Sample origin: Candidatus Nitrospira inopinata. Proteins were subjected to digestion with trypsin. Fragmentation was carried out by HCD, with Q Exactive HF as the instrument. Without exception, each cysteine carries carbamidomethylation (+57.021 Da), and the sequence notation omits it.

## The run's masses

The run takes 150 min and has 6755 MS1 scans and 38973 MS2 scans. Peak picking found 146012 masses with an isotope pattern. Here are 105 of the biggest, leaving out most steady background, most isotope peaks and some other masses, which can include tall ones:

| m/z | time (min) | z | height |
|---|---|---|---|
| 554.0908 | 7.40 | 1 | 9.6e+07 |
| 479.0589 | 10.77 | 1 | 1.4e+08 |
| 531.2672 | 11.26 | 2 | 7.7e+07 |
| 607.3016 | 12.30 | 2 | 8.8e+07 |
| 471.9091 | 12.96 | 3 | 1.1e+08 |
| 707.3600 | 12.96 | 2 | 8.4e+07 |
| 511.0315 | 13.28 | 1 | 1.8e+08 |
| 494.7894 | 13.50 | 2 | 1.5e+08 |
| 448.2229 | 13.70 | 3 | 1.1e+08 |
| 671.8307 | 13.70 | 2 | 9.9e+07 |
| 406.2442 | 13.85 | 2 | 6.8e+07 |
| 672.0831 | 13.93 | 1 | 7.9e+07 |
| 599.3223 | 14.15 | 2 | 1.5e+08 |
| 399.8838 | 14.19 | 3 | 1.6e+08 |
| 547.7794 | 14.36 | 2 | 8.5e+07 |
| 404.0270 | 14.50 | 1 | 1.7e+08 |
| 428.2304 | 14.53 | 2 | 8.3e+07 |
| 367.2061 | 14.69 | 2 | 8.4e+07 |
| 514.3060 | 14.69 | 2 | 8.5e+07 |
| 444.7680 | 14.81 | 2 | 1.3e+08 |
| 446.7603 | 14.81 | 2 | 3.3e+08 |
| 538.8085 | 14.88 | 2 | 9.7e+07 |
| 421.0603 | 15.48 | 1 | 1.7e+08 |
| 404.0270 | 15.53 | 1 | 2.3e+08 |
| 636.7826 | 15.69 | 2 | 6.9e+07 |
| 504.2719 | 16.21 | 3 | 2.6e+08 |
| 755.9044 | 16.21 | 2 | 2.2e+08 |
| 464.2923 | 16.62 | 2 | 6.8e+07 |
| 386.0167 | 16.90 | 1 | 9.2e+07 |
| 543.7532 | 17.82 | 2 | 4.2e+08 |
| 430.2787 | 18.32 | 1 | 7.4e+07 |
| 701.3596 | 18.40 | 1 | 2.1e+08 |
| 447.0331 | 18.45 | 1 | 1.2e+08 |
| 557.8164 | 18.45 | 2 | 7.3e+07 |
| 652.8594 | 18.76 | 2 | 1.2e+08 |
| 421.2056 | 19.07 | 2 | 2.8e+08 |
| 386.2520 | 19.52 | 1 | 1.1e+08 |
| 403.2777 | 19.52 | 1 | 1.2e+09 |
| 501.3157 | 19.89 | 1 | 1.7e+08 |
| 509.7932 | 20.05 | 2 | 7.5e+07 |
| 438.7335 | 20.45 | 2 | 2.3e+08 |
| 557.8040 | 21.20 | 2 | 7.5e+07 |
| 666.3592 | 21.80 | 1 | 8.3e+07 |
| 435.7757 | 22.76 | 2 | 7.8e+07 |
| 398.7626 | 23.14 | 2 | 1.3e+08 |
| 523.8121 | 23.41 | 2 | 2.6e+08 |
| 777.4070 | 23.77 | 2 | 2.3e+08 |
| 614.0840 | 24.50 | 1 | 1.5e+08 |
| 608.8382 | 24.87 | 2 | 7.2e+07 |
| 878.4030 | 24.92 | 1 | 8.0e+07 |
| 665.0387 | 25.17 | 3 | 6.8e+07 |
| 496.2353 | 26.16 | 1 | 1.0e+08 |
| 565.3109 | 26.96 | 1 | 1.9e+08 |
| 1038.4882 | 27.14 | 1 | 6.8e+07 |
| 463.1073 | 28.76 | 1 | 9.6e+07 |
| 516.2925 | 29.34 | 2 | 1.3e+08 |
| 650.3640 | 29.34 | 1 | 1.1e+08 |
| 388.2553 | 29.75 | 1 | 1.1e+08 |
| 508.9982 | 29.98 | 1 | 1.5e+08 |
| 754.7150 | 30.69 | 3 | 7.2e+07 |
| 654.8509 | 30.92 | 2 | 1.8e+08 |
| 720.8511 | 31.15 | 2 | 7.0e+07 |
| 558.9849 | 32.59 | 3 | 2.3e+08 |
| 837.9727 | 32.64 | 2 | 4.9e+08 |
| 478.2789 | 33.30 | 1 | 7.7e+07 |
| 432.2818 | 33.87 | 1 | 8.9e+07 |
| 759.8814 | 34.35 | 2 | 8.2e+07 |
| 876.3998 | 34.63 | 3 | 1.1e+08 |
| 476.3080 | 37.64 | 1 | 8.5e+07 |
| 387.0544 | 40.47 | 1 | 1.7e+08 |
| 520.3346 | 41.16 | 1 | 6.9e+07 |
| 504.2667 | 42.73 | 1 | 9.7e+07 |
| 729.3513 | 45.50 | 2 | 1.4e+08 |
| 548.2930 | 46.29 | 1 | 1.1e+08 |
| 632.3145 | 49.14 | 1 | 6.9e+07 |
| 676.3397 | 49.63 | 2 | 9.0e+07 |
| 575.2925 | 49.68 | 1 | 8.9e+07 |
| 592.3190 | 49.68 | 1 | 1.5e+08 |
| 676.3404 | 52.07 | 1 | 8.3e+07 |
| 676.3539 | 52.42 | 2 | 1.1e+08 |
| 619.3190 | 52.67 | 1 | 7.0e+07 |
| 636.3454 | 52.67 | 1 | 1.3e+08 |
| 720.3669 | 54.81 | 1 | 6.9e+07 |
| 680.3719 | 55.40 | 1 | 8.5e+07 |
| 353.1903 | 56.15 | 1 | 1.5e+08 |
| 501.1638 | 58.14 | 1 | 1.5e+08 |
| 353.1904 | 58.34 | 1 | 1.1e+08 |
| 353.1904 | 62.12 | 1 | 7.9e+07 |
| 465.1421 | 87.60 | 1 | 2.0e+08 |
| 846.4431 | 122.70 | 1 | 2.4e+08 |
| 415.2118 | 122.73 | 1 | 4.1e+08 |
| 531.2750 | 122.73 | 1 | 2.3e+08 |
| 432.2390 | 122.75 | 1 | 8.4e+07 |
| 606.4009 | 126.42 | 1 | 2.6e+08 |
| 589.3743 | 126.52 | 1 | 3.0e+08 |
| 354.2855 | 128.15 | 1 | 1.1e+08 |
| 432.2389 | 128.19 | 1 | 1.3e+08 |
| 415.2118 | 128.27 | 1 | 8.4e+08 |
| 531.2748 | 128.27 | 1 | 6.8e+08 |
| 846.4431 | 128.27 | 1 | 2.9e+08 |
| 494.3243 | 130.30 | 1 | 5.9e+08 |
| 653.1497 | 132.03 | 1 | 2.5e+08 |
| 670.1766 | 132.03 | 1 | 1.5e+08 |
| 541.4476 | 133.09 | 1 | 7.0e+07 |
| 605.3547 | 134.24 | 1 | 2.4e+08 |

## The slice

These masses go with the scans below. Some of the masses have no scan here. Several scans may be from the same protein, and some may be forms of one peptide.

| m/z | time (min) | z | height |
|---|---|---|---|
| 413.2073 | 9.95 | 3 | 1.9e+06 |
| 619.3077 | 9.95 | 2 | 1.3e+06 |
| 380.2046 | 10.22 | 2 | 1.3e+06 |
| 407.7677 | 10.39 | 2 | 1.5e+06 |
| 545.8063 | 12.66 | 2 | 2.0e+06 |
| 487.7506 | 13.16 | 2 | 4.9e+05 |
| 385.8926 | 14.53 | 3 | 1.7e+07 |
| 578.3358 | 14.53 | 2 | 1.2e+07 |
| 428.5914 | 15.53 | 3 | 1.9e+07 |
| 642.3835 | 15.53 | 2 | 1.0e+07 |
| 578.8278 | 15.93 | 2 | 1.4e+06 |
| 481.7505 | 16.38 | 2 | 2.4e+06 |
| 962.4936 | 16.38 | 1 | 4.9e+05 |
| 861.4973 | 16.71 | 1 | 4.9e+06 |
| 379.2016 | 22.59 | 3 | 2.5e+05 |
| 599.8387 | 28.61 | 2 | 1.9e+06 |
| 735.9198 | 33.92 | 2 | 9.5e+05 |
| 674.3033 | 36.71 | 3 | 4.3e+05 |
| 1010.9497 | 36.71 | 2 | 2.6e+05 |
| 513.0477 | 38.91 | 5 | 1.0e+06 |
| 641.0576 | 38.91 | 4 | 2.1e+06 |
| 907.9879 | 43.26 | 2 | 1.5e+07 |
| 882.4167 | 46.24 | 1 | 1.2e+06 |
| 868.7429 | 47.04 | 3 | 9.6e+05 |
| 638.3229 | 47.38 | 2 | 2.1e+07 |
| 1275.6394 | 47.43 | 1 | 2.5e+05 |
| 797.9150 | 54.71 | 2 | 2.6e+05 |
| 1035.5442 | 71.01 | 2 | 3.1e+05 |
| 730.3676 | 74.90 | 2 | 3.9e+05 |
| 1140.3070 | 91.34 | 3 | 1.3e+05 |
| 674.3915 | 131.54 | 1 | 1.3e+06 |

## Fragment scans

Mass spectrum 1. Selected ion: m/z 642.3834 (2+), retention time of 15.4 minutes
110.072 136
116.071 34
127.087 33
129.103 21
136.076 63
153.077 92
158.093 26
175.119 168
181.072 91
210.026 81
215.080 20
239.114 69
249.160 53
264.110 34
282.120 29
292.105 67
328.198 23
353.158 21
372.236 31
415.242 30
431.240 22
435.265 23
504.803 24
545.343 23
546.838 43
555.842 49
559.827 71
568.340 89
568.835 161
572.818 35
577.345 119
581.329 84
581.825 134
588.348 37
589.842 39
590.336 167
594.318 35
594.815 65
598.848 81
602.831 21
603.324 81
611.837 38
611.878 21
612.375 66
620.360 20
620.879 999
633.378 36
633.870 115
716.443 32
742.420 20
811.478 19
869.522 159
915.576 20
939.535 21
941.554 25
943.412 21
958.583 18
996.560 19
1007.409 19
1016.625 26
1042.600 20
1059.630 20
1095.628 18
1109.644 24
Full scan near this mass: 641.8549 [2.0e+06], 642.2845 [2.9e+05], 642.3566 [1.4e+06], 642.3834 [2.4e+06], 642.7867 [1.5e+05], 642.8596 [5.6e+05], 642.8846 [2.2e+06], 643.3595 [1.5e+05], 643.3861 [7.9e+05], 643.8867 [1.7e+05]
Labelled peaks:
158.09 → y1-NH3
175.12 → y1
328.20 → y3-NH3
415.24 → b3
435.27 → y8 2+
504.80 → y9-NH3 2+
633.38 → p-H2O 2+
633.87 → p-NH3 2+
811.48 → b7
869.52 → y8
939.54 → b8
996.56 → b9
1095.63 → y10-NH3
1109.64 → b10
Best match: K[Carbamyl]SRPVTVQGLR 0.90

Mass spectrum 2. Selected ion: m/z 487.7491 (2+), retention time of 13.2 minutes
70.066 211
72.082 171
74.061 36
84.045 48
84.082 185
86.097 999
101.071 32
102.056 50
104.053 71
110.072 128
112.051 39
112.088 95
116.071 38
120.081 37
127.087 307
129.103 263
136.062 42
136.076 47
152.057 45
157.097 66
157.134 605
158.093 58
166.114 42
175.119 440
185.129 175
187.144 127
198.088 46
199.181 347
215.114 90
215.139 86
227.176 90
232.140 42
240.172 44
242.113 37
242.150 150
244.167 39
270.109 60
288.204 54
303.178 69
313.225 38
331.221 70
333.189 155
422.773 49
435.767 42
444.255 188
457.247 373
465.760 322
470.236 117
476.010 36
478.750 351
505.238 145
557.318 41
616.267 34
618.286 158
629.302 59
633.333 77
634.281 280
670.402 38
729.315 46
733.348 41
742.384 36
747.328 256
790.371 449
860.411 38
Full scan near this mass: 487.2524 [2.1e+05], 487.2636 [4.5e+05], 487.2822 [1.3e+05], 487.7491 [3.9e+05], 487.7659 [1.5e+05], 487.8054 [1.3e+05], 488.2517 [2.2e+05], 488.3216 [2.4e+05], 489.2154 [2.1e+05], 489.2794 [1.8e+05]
Labelled peaks:
72.08 → imm. V
84.05 → imm. E-H2O
86.10 → imm. L/I
102.06 → imm. E
112.09 → imm. R-NH3
129.10 → internal GV-CO
157.10 → internal GV
157.13 → a2
158.09 → y1-NH3
175.12 → y1
185.13 → b2
242.15 → b3
333.19 → y3
505.24 → y5
616.27 → y6-H2O
634.28 → y6
733.35 → y7
790.37 → y8
Best match: AIGVEGDSAR 0.99

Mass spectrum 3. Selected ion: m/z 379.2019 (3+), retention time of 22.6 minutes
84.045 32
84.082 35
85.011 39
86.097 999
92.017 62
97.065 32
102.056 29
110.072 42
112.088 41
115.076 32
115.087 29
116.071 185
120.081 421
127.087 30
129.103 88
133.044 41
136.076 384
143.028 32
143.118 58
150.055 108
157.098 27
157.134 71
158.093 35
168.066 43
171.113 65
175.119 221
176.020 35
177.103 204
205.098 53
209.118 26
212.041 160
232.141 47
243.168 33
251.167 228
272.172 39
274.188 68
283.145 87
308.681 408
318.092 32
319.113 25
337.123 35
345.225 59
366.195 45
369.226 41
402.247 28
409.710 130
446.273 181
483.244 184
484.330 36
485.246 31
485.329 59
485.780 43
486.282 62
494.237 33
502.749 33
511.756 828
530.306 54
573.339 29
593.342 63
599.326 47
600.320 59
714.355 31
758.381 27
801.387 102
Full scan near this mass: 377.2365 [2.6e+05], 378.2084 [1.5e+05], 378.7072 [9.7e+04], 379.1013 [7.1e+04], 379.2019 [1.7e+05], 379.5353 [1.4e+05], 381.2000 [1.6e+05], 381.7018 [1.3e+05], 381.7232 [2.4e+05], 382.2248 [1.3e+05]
Labelled peaks:
86.10 → imm. L/I
112.09 → imm. R-NH3
120.08 → imm. F
143.12 → a2
158.09 → y1-NH3
171.11 → b2
175.12 → y1
177.10 → internal GF-CO
205.10 → internal GF
232.14 → y2
251.17 → y4 2+
308.68 → y5 2+
318.09 → internal SDD
345.23 → y3
366.20 → y6 2+
409.71 → y7 2+
483.24 → y8 2+
502.75 → y9-H2O 2+
511.76 → y9 2+
599.33 → y5-NH3
714.36 → y6-NH3
801.39 → y7-NH3
Best match: LGFSDDRIGR 0.99

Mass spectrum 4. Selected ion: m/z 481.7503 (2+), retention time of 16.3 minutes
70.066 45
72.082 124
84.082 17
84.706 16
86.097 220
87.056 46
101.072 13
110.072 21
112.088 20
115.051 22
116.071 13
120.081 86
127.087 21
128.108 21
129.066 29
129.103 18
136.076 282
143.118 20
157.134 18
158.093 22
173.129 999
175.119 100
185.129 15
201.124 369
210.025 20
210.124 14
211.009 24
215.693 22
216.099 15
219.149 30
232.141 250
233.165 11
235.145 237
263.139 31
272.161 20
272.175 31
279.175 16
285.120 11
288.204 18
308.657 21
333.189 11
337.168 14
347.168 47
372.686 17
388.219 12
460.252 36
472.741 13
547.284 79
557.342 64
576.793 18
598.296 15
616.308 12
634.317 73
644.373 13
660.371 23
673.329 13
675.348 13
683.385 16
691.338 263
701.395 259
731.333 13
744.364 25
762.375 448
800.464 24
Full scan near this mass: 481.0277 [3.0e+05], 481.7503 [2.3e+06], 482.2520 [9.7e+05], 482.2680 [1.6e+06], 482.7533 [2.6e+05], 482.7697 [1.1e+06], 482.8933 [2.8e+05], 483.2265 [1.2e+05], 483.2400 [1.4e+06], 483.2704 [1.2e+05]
Labelled peaks:
86.10 → imm. L/I
101.07 → internal AG-CO
112.09 → imm. R-NH3
129.07 → internal AG
157.13 → internal LA-CO
158.09 → y1-NH3
173.13 → a2
175.12 → y1
185.13 → internal LA
201.12 → b2
216.10 → internal AGS
232.14 → y2
272.16 → b3
308.66 → y6-H2O 2+
337.17 → y7-H2O 2+
347.17 → y3
372.69 → y8-H2O 2+
460.25 → y4
472.74 → p-H2O 2+
547.28 → y5
616.31 → y6-H2O
634.32 → y6
673.33 → y7-H2O
691.34 → y7
744.36 → y8-H2O
762.38 → y8
Best match: SLAGSSLDGR 0.99

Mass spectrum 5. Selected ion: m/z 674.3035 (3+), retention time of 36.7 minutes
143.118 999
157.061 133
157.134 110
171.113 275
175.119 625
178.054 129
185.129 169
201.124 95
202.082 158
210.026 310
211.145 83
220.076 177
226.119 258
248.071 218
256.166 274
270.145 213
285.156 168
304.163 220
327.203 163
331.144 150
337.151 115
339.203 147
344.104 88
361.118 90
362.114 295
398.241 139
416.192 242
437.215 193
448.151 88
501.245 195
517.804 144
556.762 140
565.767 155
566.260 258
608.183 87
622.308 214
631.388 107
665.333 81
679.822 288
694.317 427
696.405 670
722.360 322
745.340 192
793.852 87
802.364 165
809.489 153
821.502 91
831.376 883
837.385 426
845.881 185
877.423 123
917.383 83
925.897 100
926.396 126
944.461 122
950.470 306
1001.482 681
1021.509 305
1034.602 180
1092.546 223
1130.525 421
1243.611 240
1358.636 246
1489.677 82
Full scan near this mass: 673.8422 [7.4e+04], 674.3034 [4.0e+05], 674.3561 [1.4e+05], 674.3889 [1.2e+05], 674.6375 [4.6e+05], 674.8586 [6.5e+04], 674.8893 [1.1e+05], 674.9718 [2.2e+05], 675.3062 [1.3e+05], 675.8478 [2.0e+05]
Labelled peaks:
143.12 → a2
171.11 → b2
175.12 → y1
202.08 → internal SN
220.08 → internal CS-CO
248.07 → internal CS
331.14 → b3
344.10 → internal CSN-H2O
361.12 → internal NMD
362.11 → internal CSN
416.19 → y6 2+
437.22 → y3
448.15 → internal SNMD
501.25 → y8 2+
556.76 → y9-H2O 2+
565.77 → y9 2+
566.26 → y4
622.31 → y10 2+
679.82 → y11 2+
694.32 → y5
745.34 → y12 2+
793.85 → y13-NH3 2+
802.36 → y13 2+
831.38 → y6
845.88 → y14 2+
917.38 → y15-NH3 2+
925.90 → y15 2+
926.40 → y15 2+ M+1
944.46 → y7
1001.48 → y8
1130.53 → y9
1243.61 → y10
1358.64 → y11
1489.68 → y12
Best match: AVCSNMDLEGIHQEFDR 0.99

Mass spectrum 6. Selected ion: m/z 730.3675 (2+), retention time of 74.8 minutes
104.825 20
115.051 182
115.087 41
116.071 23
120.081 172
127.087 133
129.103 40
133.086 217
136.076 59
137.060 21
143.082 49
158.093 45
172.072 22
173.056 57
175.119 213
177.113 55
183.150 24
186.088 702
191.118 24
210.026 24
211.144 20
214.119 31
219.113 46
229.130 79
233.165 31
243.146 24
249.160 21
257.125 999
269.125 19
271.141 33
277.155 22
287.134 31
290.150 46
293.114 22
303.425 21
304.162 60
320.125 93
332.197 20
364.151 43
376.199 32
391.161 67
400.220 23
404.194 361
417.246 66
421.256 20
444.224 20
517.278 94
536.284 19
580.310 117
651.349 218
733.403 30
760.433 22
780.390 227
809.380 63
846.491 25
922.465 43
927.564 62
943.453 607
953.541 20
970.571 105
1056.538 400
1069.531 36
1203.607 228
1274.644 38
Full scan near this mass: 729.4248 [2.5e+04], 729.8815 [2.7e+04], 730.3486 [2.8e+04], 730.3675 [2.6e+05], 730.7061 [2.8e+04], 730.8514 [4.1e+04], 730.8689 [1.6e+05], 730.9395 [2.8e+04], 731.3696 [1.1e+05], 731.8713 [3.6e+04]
Labelled peaks:
115.05 → b1
115.09 → internal AA-CO
120.08 → imm. F
136.08 → imm. Y
143.08 → internal AA
158.09 → a2
175.12 → y1
186.09 → b2
191.12 → internal AF-CO
219.11 → internal AF
229.13 → a3
249.16 → internal LY-CO
257.13 → b3
277.16 → internal LY
287.13 → y2-NH3
290.15 → internal AAF
293.11 → internal YE
304.16 → y2
332.20 → internal AFL
364.15 → internal YEA
376.20 → a4
400.22 → y3-NH3
404.19 → b4
417.25 → y3
517.28 → b5
580.31 → y4
651.35 → y5
780.39 → y6
809.38 → b7
943.45 → y7
1056.54 → y8
1203.61 → y9
1274.64 → y10
Best match: [Carbamyl]-AAAFLYEAYIER 0.90

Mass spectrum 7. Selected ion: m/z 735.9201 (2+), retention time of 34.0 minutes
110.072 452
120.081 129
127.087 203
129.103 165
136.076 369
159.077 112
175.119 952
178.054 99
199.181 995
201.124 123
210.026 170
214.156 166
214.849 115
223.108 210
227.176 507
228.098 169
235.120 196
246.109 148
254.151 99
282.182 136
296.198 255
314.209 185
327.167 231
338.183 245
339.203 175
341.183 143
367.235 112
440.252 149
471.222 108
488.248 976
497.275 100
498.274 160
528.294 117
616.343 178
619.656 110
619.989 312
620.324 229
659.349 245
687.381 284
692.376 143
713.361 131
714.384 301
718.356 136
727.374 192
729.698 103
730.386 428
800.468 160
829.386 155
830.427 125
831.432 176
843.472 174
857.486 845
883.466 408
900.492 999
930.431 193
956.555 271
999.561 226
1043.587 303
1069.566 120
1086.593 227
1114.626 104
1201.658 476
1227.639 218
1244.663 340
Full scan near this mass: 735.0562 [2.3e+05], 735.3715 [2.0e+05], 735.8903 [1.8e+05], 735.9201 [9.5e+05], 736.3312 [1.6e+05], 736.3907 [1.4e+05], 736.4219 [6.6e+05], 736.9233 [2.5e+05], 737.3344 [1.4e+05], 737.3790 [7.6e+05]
Labelled peaks:
159.08 → internal SA
175.12 → y1
199.18 → a2
201.12 → internal IS
227.18 → b2
228.10 → internal SAS-H2O
246.11 → internal SAS
296.20 → b3-H2O
314.21 → b3
367.24 → b4-H2O
471.22 → y4-NH3
488.25 → y4
659.35 → y5
713.36 → y6-NH3
730.39 → y6
843.47 → y7
883.47 → y8-NH3
900.49 → y8
999.56 → y9
1069.57 → y10-NH3
1086.59 → y10
1227.64 → y12-NH3
1244.66 → y12
Best match: LISASVGLAK[Carbamyl]PTDR 0.90

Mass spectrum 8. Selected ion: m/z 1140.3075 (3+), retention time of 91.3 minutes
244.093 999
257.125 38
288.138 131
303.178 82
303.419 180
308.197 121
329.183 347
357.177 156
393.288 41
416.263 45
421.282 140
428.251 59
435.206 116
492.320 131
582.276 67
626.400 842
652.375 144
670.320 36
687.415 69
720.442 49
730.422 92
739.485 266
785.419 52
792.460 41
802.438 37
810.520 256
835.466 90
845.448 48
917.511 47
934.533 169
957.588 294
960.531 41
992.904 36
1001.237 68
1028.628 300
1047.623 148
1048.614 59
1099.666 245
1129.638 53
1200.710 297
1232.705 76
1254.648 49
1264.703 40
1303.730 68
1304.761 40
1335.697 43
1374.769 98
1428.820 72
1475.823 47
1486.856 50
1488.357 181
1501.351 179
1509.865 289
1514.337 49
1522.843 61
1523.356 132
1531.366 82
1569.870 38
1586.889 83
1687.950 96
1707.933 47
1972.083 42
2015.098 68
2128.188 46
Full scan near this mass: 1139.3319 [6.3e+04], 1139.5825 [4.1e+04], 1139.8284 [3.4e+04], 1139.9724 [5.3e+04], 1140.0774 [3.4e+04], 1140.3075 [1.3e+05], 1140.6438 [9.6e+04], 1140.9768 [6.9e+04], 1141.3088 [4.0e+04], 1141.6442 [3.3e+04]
Labelled peaks: -
Best match: unidentified

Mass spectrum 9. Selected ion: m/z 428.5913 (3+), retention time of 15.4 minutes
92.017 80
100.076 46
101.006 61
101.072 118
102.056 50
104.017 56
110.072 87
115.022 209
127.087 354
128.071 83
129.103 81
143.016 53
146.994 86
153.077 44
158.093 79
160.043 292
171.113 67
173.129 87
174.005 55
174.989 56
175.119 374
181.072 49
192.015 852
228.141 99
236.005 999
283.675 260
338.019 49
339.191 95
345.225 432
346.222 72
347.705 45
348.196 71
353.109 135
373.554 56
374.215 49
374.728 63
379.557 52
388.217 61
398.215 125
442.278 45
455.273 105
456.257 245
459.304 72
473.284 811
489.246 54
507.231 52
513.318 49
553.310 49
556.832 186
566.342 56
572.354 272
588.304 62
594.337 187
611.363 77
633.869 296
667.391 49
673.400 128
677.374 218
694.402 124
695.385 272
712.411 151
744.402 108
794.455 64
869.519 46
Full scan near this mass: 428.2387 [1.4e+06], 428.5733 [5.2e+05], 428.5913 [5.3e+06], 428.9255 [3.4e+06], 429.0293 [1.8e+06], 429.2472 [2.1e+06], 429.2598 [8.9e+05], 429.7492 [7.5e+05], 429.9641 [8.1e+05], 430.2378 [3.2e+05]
Labelled peaks:
101.07 → imm. Q
158.09 → y1-NH3
175.12 → y1
345.23 → y3
347.71 → b6-H2O 2+
348.20 → b6-NH3 2+
398.22 → b3-NH3
455.27 → y4-H2O
456.26 → y4-NH3
473.28 → y4
513.32 → y9 2+
556.83 → y10 2+
572.35 → y5
594.34 → b5-NH3
611.36 → b5
673.40 → y6
694.40 → b6-H2O
695.39 → b6-NH3
712.41 → b6
794.46 → b7-NH3
869.52 → y8
Best match: K[Carbamyl]SRPVTVQGLR 0.50; or [Carbamyl]-KSRPVTVQGLR 0.35
Localization is not certain.

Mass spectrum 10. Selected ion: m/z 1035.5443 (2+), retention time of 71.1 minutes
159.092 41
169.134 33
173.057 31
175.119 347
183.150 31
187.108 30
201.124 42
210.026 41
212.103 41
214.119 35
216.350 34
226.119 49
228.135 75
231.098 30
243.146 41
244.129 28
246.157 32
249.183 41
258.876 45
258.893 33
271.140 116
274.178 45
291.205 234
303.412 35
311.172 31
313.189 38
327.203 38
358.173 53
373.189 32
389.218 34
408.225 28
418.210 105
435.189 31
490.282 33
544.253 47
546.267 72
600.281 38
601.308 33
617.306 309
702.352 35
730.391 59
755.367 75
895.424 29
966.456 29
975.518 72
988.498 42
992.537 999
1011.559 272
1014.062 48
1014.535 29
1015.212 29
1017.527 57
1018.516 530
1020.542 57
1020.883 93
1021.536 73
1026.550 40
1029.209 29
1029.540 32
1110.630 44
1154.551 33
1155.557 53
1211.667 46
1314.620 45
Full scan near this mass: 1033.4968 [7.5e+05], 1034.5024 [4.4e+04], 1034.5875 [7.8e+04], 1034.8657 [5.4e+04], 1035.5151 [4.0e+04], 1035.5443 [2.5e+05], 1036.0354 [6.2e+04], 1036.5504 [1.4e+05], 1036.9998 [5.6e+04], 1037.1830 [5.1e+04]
Labelled peaks: -
Best match: unassigned

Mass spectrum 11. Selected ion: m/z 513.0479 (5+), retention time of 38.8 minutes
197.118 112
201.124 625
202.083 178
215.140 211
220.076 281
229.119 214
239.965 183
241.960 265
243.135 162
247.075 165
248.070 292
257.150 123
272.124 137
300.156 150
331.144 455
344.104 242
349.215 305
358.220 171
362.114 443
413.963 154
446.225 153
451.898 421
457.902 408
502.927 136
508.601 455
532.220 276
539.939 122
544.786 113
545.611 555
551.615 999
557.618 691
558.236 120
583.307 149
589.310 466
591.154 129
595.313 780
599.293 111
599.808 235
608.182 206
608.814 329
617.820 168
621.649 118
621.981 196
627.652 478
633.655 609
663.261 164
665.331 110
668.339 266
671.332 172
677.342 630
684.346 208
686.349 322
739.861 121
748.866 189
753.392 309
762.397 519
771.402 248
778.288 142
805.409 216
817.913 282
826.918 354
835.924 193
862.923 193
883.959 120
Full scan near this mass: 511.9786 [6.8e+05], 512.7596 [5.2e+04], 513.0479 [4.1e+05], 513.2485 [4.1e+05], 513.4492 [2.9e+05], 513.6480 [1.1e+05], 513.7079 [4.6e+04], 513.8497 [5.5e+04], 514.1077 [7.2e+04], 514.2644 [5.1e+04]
Against scan 5, this peptide measures about 540.31 Da heavier. The peaks in common include scan 5's b3. Moved by the same mass, divided by the ion's charge: that scan's y6 2+ to 686.35 (y10 2+ here), y8 2+ to 771.40 (y12 2+ here), y9 2+ to 835.92 (y13 2+ here).
Labelled peaks:
300.16 → internal LEG
331.14 → b3
344.10 → internal CSN-H2O
349.22 → y5-H2O 2+
358.22 → y5 2+
362.11 → internal CSN
457.90 → y10 3+
532.22 → b5
544.79 → y8-H2O 2+
557.62 → y13 3+
595.31 → y14 3+
608.81 → y9-H2O 2+
617.82 → y9 2+
633.66 → y15 3+
663.26 → b6
677.34 → y16 3+
686.35 → y10 2+
762.40 → y12-H2O 2+
771.40 → y12 2+
778.29 → b7
826.92 → y13-H2O 2+
835.92 → y13 2+
883.96 → y14-NH3 2+
Best match: AVCSNMDLEGIHQEFDRIRDR 0.90

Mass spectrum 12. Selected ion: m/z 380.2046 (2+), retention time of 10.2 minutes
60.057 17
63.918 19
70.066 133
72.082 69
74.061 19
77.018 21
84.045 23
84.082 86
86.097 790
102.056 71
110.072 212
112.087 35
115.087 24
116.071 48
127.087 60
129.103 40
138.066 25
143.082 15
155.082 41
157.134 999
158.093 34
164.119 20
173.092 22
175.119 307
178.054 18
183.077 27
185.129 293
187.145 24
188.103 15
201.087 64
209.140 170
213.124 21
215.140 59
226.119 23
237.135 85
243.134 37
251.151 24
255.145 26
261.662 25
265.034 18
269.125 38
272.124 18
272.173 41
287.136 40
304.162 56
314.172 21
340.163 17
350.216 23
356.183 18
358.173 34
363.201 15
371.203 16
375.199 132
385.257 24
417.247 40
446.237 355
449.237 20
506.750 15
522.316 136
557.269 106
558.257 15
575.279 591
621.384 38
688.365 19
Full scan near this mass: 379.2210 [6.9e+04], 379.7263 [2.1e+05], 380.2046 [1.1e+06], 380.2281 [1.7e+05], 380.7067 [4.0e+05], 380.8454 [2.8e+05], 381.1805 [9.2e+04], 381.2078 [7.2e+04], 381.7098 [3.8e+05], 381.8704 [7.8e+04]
Labelled peaks:
84.05 → imm. E-H2O
86.10 → imm. L/I
102.06 → imm. E
112.09 → imm. R-NH3
115.09 → internal AA-CO
143.08 → internal AA
157.13 → a2
158.09 → y1-NH3
173.09 → internal EA-CO
175.12 → y1
183.08 → internal EA-H2O
185.13 → b2
201.09 → internal EA
215.14 → internal LE-CO
243.13 → internal LE
272.12 → internal EAA
287.14 → y2-NH3
304.16 → y2
314.17 → b3
358.17 → y3-NH3
371.20 → p-H2O 2+
375.20 → y3
446.24 → y4
557.27 → y5-H2O
558.26 → y5-NH3
575.28 → y5
688.37 → y6
Best match: ALEAAER 0.99

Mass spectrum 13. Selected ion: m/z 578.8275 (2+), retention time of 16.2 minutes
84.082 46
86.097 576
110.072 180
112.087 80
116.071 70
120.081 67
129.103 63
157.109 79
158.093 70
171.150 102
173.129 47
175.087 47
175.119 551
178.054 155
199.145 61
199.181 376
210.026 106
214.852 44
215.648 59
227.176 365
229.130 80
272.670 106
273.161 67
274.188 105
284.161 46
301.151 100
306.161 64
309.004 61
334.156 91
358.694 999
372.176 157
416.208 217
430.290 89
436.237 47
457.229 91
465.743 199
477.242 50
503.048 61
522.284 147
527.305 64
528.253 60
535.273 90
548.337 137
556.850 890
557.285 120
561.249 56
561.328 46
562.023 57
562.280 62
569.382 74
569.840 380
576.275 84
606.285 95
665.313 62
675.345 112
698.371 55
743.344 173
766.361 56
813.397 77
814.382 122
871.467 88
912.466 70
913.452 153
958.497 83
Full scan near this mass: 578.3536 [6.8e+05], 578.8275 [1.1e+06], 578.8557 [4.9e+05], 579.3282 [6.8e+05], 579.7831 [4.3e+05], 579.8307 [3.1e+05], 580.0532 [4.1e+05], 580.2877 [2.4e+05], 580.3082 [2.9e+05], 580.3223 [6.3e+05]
Labelled peaks:
86.10 → imm. L/I
112.09 → imm. R-NH3
157.11 → y1-H2O
158.09 → y1-NH3
175.12 → y1
199.18 → a2
227.18 → b2
274.19 → y2
358.69 → y6 2+
416.21 → y7 2+
430.29 → y3
457.23 → y8-NH3 2+
465.74 → y8 2+
522.28 → y9 2+
527.31 → y4-NH3
813.40 → y7-H2O
814.38 → y7-NH3
912.47 → y8-H2O
913.45 → y8-NH3
Best match: ILVDGN[Deamidated]NRVR 0.70; or ILVDGNN[Deamidated]RVR 0.15
Localization is not certain.

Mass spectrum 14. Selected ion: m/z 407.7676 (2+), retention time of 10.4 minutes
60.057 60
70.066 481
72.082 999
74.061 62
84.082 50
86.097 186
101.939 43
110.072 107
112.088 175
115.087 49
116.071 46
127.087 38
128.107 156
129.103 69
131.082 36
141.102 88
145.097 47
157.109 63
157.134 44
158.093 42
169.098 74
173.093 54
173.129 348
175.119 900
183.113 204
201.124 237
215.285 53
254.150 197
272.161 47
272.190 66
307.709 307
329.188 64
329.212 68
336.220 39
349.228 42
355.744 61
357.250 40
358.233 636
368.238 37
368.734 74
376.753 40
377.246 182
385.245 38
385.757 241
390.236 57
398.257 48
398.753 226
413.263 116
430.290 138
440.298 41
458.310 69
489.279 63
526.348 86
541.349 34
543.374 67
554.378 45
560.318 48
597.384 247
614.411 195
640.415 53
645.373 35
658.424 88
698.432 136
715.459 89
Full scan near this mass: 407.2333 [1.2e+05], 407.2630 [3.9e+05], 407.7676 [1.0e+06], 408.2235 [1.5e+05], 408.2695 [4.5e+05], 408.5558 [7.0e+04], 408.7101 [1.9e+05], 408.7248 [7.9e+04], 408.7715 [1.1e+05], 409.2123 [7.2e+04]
Labelled peaks:
72.08 → imm. V
74.06 → imm. T
86.10 → imm. L/I
112.09 → imm. R-NH3
145.10 → internal TA-CO
157.11 → y1-H2O
158.09 → y1-NH3
173.09 → internal TA
173.13 → a2
175.12 → y1
183.11 → b2-H2O
201.12 → b2
254.15 → b3-H2O
272.16 → b3
272.19 → y4 2+
307.71 → y5 2+
349.23 → y6-H2O 2+
357.25 → a4
358.23 → y6 2+
385.25 → b4
413.26 → y3-NH3
430.29 → y3
440.30 → internal AIVR
526.35 → y4-NH3
543.37 → y4
597.38 → y5-NH3
614.41 → y5
640.42 → b6
698.43 → y6-NH3
715.46 → y6
Best match: VTAIVRR 0.90

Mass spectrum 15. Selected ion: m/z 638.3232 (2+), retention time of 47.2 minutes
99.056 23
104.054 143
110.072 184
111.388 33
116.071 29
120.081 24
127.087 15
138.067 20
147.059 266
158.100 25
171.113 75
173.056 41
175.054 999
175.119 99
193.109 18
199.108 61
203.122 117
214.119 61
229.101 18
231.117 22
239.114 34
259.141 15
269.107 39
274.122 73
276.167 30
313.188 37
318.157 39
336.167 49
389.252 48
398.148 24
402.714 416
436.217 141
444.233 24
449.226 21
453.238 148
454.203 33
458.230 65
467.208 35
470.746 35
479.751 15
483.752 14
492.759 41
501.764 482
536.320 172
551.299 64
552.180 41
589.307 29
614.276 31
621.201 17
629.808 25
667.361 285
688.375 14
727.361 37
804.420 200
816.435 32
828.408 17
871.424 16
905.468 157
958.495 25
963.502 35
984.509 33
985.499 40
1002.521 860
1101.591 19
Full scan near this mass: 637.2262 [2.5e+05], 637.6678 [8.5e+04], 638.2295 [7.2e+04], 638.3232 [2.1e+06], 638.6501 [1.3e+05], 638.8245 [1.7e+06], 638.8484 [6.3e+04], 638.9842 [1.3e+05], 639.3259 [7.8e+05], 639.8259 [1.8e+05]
Labelled peaks:
104.05 → imm. M
110.07 → imm. H
120.08 → imm. F
147.06 → a1
171.11 → internal PT-CO
175.05 → b1
175.12 → y1
199.11 → internal PT
239.11 → internal TH
259.14 → y2-NH3
269.11 → internal HM
274.12 → b2
276.17 → y2
318.16 → internal PTH-H2O
336.17 → internal PTH
389.25 → y3
402.71 → y6 2+
444.23 → y7-H2O 2+
453.24 → y7 2+
467.21 → internal PTHM
492.76 → y8-H2O 2+
501.76 → y8 2+
536.32 → y4
551.30 → y9 2+
614.28 → internal PTHMF
629.81 → p-NH3 2+
667.36 → y5
727.36 → internal PTHMFL
804.42 → y6
905.47 → y7
984.51 → y8-H2O
985.50 → y8-NH3
1002.52 → y8
1101.59 → y9
Best match: [Carbamyl]-MVPTHMFLTR 0.90

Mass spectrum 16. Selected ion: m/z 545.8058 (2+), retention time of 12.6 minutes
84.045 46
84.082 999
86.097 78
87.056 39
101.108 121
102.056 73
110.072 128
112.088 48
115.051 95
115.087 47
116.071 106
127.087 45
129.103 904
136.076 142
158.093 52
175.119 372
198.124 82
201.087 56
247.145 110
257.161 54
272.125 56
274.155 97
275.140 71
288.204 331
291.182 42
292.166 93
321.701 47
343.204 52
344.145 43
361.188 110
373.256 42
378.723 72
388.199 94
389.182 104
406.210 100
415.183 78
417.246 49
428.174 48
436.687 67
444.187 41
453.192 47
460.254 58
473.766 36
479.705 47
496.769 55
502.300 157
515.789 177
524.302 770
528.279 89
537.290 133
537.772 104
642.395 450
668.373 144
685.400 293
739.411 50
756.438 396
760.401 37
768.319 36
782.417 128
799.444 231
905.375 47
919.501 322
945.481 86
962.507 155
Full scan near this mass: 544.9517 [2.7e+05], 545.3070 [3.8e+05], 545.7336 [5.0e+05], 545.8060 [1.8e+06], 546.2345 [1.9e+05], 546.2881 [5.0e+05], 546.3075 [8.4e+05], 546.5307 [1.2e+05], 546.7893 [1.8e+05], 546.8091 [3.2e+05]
Labelled peaks:
84.05 → imm. E-H2O
84.08 → imm. K-NH3
86.10 → imm. L/I
87.06 → imm. N
101.11 → a1
102.06 → imm. E
112.09 → imm. R-NH3
136.08 → imm. Y
158.09 → y1-NH3
175.12 → y1
274.16 → b2-H2O
275.14 → b2-NH3
288.20 → y2
292.17 → b2
343.20 → y5 2+
388.20 → b3-H2O
389.18 → b3-NH3
406.21 → b3
417.25 → y3
537.29 → p-NH3 2+
668.37 → y5-NH3
685.40 → y5
782.42 → y6-NH3
799.44 → y6
945.48 → y7-NH3
962.51 → y7
Best match: KYNPK[Carbamyl]EIR 0.85; or none of these 0.15

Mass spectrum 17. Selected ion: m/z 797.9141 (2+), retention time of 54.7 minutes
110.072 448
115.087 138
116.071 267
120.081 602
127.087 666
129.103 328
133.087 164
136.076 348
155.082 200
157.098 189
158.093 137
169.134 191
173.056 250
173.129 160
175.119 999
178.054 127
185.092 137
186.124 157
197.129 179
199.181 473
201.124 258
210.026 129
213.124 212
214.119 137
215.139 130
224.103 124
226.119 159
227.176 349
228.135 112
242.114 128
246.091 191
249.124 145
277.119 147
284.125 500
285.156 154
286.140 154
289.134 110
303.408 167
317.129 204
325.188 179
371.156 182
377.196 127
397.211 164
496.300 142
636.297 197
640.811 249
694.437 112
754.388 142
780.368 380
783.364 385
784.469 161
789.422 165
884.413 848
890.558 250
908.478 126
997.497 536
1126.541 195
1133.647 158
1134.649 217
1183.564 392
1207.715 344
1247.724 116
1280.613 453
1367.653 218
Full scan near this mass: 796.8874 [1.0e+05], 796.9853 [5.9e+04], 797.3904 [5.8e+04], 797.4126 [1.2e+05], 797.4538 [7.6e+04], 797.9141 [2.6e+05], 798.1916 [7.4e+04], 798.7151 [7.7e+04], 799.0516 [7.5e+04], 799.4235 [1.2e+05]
Labelled peaks:
120.08 → imm. F
158.09 → y1-NH3
175.12 → y1
199.18 → a2
224.10 → internal SPG-H2O
227.18 → b2
242.11 → internal SPG
284.13 → internal PGE
371.16 → internal SPGE
377.20 → y3
397.21 → internal PGEI
636.30 → y5
640.81 → y11 2+
783.36 → y6
884.41 → y7
997.50 → y8
1126.54 → y9
1183.56 → y10
1280.61 → y11
1367.65 → y12
Best match: LLSPGEITFCVMAR isolated at M+1 0.99

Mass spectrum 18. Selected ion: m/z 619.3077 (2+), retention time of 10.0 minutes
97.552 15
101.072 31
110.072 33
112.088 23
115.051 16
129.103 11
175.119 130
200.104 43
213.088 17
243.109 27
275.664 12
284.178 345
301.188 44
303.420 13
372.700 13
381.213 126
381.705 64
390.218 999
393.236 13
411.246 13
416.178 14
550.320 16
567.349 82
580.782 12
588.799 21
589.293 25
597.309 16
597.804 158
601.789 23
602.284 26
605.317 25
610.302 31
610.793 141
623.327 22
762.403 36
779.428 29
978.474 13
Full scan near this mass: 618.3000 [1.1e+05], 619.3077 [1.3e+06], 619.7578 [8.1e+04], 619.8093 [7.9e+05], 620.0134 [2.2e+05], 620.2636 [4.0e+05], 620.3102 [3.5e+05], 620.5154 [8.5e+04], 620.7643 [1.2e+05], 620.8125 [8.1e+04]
Labelled peaks:
101.07 → imm. Q
110.07 → imm. H
112.09 → imm. R-NH3
115.05 → b1
175.12 → y1
213.09 → internal DP
243.11 → b2
381.21 → y6-H2O 2+
381.71 → y6-NH3 2+
390.22 → y6 2+
393.24 → internal HVR
550.32 → y4-NH3
567.35 → y4
605.32 → internal PDHVR
610.30 → p-H2O 2+
610.79 → p-NH3 2+
762.40 → y6-NH3
779.43 → y6
978.47 → y8-NH3
Best match: [Carbamyl]-AQTDPDHVRR 0.90

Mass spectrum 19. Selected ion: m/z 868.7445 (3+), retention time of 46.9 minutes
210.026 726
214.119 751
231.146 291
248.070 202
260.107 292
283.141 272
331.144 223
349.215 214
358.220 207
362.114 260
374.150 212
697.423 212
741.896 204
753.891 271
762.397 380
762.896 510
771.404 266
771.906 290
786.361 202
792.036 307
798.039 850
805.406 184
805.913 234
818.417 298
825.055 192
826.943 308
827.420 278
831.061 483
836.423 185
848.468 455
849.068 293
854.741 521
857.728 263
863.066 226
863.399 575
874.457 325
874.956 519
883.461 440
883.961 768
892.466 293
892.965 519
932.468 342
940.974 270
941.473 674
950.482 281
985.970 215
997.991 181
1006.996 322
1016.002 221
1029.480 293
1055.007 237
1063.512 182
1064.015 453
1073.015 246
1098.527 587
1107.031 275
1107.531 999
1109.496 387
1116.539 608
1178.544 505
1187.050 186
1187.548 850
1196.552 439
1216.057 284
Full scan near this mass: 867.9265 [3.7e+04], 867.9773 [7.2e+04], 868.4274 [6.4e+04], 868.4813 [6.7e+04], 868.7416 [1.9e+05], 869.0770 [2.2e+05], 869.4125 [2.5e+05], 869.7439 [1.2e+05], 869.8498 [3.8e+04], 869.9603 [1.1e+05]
Labelled peaks:
214.12 → b2
349.22 → y5-H2O 2+
358.22 → y5 2+
362.11 → internal CSN
374.15 → b3
697.42 → y5-H2O
762.40 → y12-H2O 2+
762.90 → y12-NH3 2+
771.40 → y12 2+
771.91 → y12 2+ M+1
863.07 → p-NH3 3+
863.40 → p-NH3 3+ M+1
883.46 → y14-H2O 2+
883.96 → y14-NH3 2+
892.47 → y14 2+
892.97 → y14 2+ M+1
940.97 → y15-H2O 2+
941.47 → y15-NH3 2+
1007.00 → y16-NH3 2+
1063.51 → y17-H2O 2+
1064.02 → y17-NH3 2+
1107.03 → y18-H2O 2+
1107.53 → y18-NH3 2+
1187.05 → y19-H2O 2+
1187.55 → y19-NH3 2+
Best match: [Carbamyl]-AVCSNMDLEGIHQEFDRIRDR 0.40; or none of these 0.60

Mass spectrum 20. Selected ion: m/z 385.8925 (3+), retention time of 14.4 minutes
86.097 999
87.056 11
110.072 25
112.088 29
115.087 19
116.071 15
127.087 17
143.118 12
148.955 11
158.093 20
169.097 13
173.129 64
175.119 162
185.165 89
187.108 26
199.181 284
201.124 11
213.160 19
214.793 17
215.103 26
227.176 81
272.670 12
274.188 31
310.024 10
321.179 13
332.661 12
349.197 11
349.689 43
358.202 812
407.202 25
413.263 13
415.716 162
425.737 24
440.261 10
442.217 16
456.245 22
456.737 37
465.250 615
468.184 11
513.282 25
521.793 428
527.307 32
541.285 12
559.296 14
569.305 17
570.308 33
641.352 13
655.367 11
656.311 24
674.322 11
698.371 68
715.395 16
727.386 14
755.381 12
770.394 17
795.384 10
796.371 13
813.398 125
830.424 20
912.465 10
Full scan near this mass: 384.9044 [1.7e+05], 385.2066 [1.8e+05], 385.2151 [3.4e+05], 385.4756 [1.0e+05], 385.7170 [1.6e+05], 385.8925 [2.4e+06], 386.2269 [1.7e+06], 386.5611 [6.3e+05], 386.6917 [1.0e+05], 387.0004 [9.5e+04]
Labelled peaks:
86.10 → imm. L/I
87.06 → imm. N
112.09 → imm. R-NH3
158.09 → y1-NH3
175.12 → y1
185.17 → internal LV-CO
187.11 → internal VD-CO
199.18 → a2
213.16 → internal LV
215.10 → internal VD
227.18 → b2
272.67 → y4 2+
274.19 → y2
321.18 → y5-NH3 2+
349.69 → y6-NH3 2+
358.20 → y6 2+
407.20 → y7-NH3 2+
413.26 → y3-NH3
415.72 → y7 2+
442.22 → internal GNNR
456.25 → y8-H2O 2+
456.74 → y8-NH3 2+
465.25 → y8 2+
513.28 → y9-NH3 2+
521.79 → y9 2+
527.31 → y4-NH3
641.35 → y5-NH3
698.37 → y6-NH3
715.40 → y6
813.40 → y7-NH3
830.42 → y7
912.47 → y8-NH3
Best match: ILVDGNNRVR 0.99

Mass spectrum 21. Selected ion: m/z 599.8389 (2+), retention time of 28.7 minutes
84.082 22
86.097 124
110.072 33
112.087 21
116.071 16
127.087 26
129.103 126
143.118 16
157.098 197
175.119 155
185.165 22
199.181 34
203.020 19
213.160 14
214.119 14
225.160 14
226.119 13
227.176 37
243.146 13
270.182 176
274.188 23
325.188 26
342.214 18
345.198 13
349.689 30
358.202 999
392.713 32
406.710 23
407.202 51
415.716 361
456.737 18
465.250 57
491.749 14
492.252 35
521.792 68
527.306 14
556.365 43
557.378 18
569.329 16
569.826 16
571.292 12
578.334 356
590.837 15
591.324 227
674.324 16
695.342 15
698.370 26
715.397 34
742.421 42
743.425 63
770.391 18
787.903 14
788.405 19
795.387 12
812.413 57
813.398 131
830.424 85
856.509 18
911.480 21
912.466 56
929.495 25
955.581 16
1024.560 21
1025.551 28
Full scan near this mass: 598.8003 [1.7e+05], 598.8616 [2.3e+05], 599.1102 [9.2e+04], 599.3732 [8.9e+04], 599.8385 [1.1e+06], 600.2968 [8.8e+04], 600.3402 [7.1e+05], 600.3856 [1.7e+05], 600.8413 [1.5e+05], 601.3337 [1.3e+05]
Against scan 20, this peptide measures about 43.01 Da heavier. Shared peaks include that scan's y1, y2, y6, y6 2+, y7, y7 2+, y8 2+ and y9 2+. Moved by the same mass: scan 20's b2 to 270.18.
Labelled peaks:
86.10 → imm. L/I
112.09 → imm. R-NH3
129.10 → a1
157.10 → b1
175.12 → y1
185.17 → internal LV-CO
213.16 → internal LV
270.18 → b2
274.19 → y2
349.69 → y6-NH3 2+
358.20 → y6 2+
406.71 → y7-H2O 2+
407.20 → y7-NH3 2+
415.72 → y7 2+
456.74 → y8-NH3 2+
465.25 → y8 2+
521.79 → y9 2+
527.31 → y4-NH3
590.84 → p-H2O 2+
591.32 → p-NH3 2+
698.37 → y6-NH3
715.40 → y6
812.41 → y7-H2O
813.40 → y7-NH3
830.42 → y7
911.48 → y8-H2O
912.47 → y8-NH3
929.50 → y8
1024.56 → b9
1025.55 → y9-NH3
Best match: [Carbamyl]-ILVDGNNRVR 0.90

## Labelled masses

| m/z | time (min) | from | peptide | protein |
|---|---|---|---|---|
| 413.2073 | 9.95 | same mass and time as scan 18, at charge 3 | [Carbamyl]-AQTDPDHVRR | Uncharacterized protein (A0A0S4KRG4) |
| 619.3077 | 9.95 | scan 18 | [Carbamyl]-AQTDPDHVRR | Uncharacterized protein (A0A0S4KRG4) |
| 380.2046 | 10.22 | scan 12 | ALEAAER | Putative Ferredoxin-NADP(+) reductase (A0A0S4KTH1) |
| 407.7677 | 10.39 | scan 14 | VTAIVRR | Putative Ferredoxin-NADP(+) reductase (A0A0S4KTH1) |
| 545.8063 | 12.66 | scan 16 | KYNPK[Carbamyl]EIR | Putative Ferredoxin-NADP(+) reductase (A0A0S4KTH1) |
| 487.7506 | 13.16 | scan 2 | AIGVEGDSAR | Putative Ferredoxin-NADP(+) reductase (A0A0S4KTH1) |
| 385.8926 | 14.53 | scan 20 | ILVDGNNRVR | Putative Ferredoxin-NADP(+) reductase (A0A0S4KTH1) |
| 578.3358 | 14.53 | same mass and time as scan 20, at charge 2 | ILVDGNNRVR | Putative Ferredoxin-NADP(+) reductase (A0A0S4KTH1) |
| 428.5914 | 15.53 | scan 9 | K[Carbamyl]SRPVTVQGLR (site uncertain) | Putative Ferredoxin-NADP(+) reductase (A0A0S4KTH1) |
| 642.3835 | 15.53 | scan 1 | K[Carbamyl]SRPVTVQGLR | Putative Ferredoxin-NADP(+) reductase (A0A0S4KTH1) |
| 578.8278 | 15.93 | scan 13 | ILVDGN[Deamidated]NRVR (site uncertain) | Putative Ferredoxin-NADP(+) reductase (A0A0S4KTH1) |
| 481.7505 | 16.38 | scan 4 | SLAGSSLDGR | Uncharacterized protein (A0A0S4KRG4) |
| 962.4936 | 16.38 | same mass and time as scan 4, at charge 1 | SLAGSSLDGR | Uncharacterized protein (A0A0S4KRG4) |
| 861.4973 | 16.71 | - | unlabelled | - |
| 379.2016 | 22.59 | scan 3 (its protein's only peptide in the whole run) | LGFSDDRIGR | carB (rests on one peptide) |
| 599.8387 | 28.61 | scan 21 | [Carbamyl]-ILVDGNNRVR | Putative Ferredoxin-NADP(+) reductase (A0A0S4KTH1) |
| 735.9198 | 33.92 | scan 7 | LISASVGLAK[Carbamyl]PTDR | pdaD |
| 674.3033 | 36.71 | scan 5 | AVCSNMDLEGIHQEFDR | Putative Ferredoxin-NADP(+) reductase (A0A0S4KTH1) |
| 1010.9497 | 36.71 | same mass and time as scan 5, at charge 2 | AVCSNMDLEGIHQEFDR | Putative Ferredoxin-NADP(+) reductase (A0A0S4KTH1) |
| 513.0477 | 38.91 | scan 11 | AVCSNMDLEGIHQEFDRIRDR | Putative Ferredoxin-NADP(+) reductase (A0A0S4KTH1) |
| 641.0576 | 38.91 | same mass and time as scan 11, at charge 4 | AVCSNMDLEGIHQEFDRIRDR | Putative Ferredoxin-NADP(+) reductase (A0A0S4KTH1) |
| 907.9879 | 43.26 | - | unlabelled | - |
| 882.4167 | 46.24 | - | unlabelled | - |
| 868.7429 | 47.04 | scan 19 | [Carbamyl]-AVCSNMDLEGIHQEFDRIRDR (only a guess) | Putative Ferredoxin-NADP(+) reductase (A0A0S4KTH1), if the peptide is right |
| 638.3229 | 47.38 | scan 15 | [Carbamyl]-MVPTHMFLTR | pdaD |
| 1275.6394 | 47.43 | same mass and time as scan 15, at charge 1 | [Carbamyl]-MVPTHMFLTR | pdaD |
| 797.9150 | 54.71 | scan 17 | LLSPGEITFCVMAR isolated at M+1 | pdaD |
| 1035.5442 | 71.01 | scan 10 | unlabelled | - |
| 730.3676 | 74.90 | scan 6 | [Carbamyl]-AAAFLYEAYIER | Uncharacterized protein (A0A0S4KRG4) |
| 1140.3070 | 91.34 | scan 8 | unlabelled | - |
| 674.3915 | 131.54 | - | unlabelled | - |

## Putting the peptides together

- Scans 1, 2, 5, 9, 11, 12, 13, 14, 16, 20 and 21: 8 peptides of Putative Ferredoxin-NADP(+) reductase (NITINOP_2791, A0A0S4KTH1, Candidatus Nitrospira). These scans cover residues 111-120, 174-180, 186-214, 256-265 and 404-421 of its 450 residues. Scan 19 may belong here too.
- Scans 4, 6 and 18: 3 peptides of Uncharacterized protein (NITINOP_0825, A0A0S4KRG4, Candidatus Nitrospira). These scans cover residues 46-77 of its 126 residues.
- Scans 7, 15 and 17: 3 peptides of Pyruvoyl-dependent arginine decarboxylase AaxB (pdaD, A0A0S4KQA6, Candidatus Nitrospira). These scans cover residues 1-10, 58-71 and 80-93 of its 189 residues.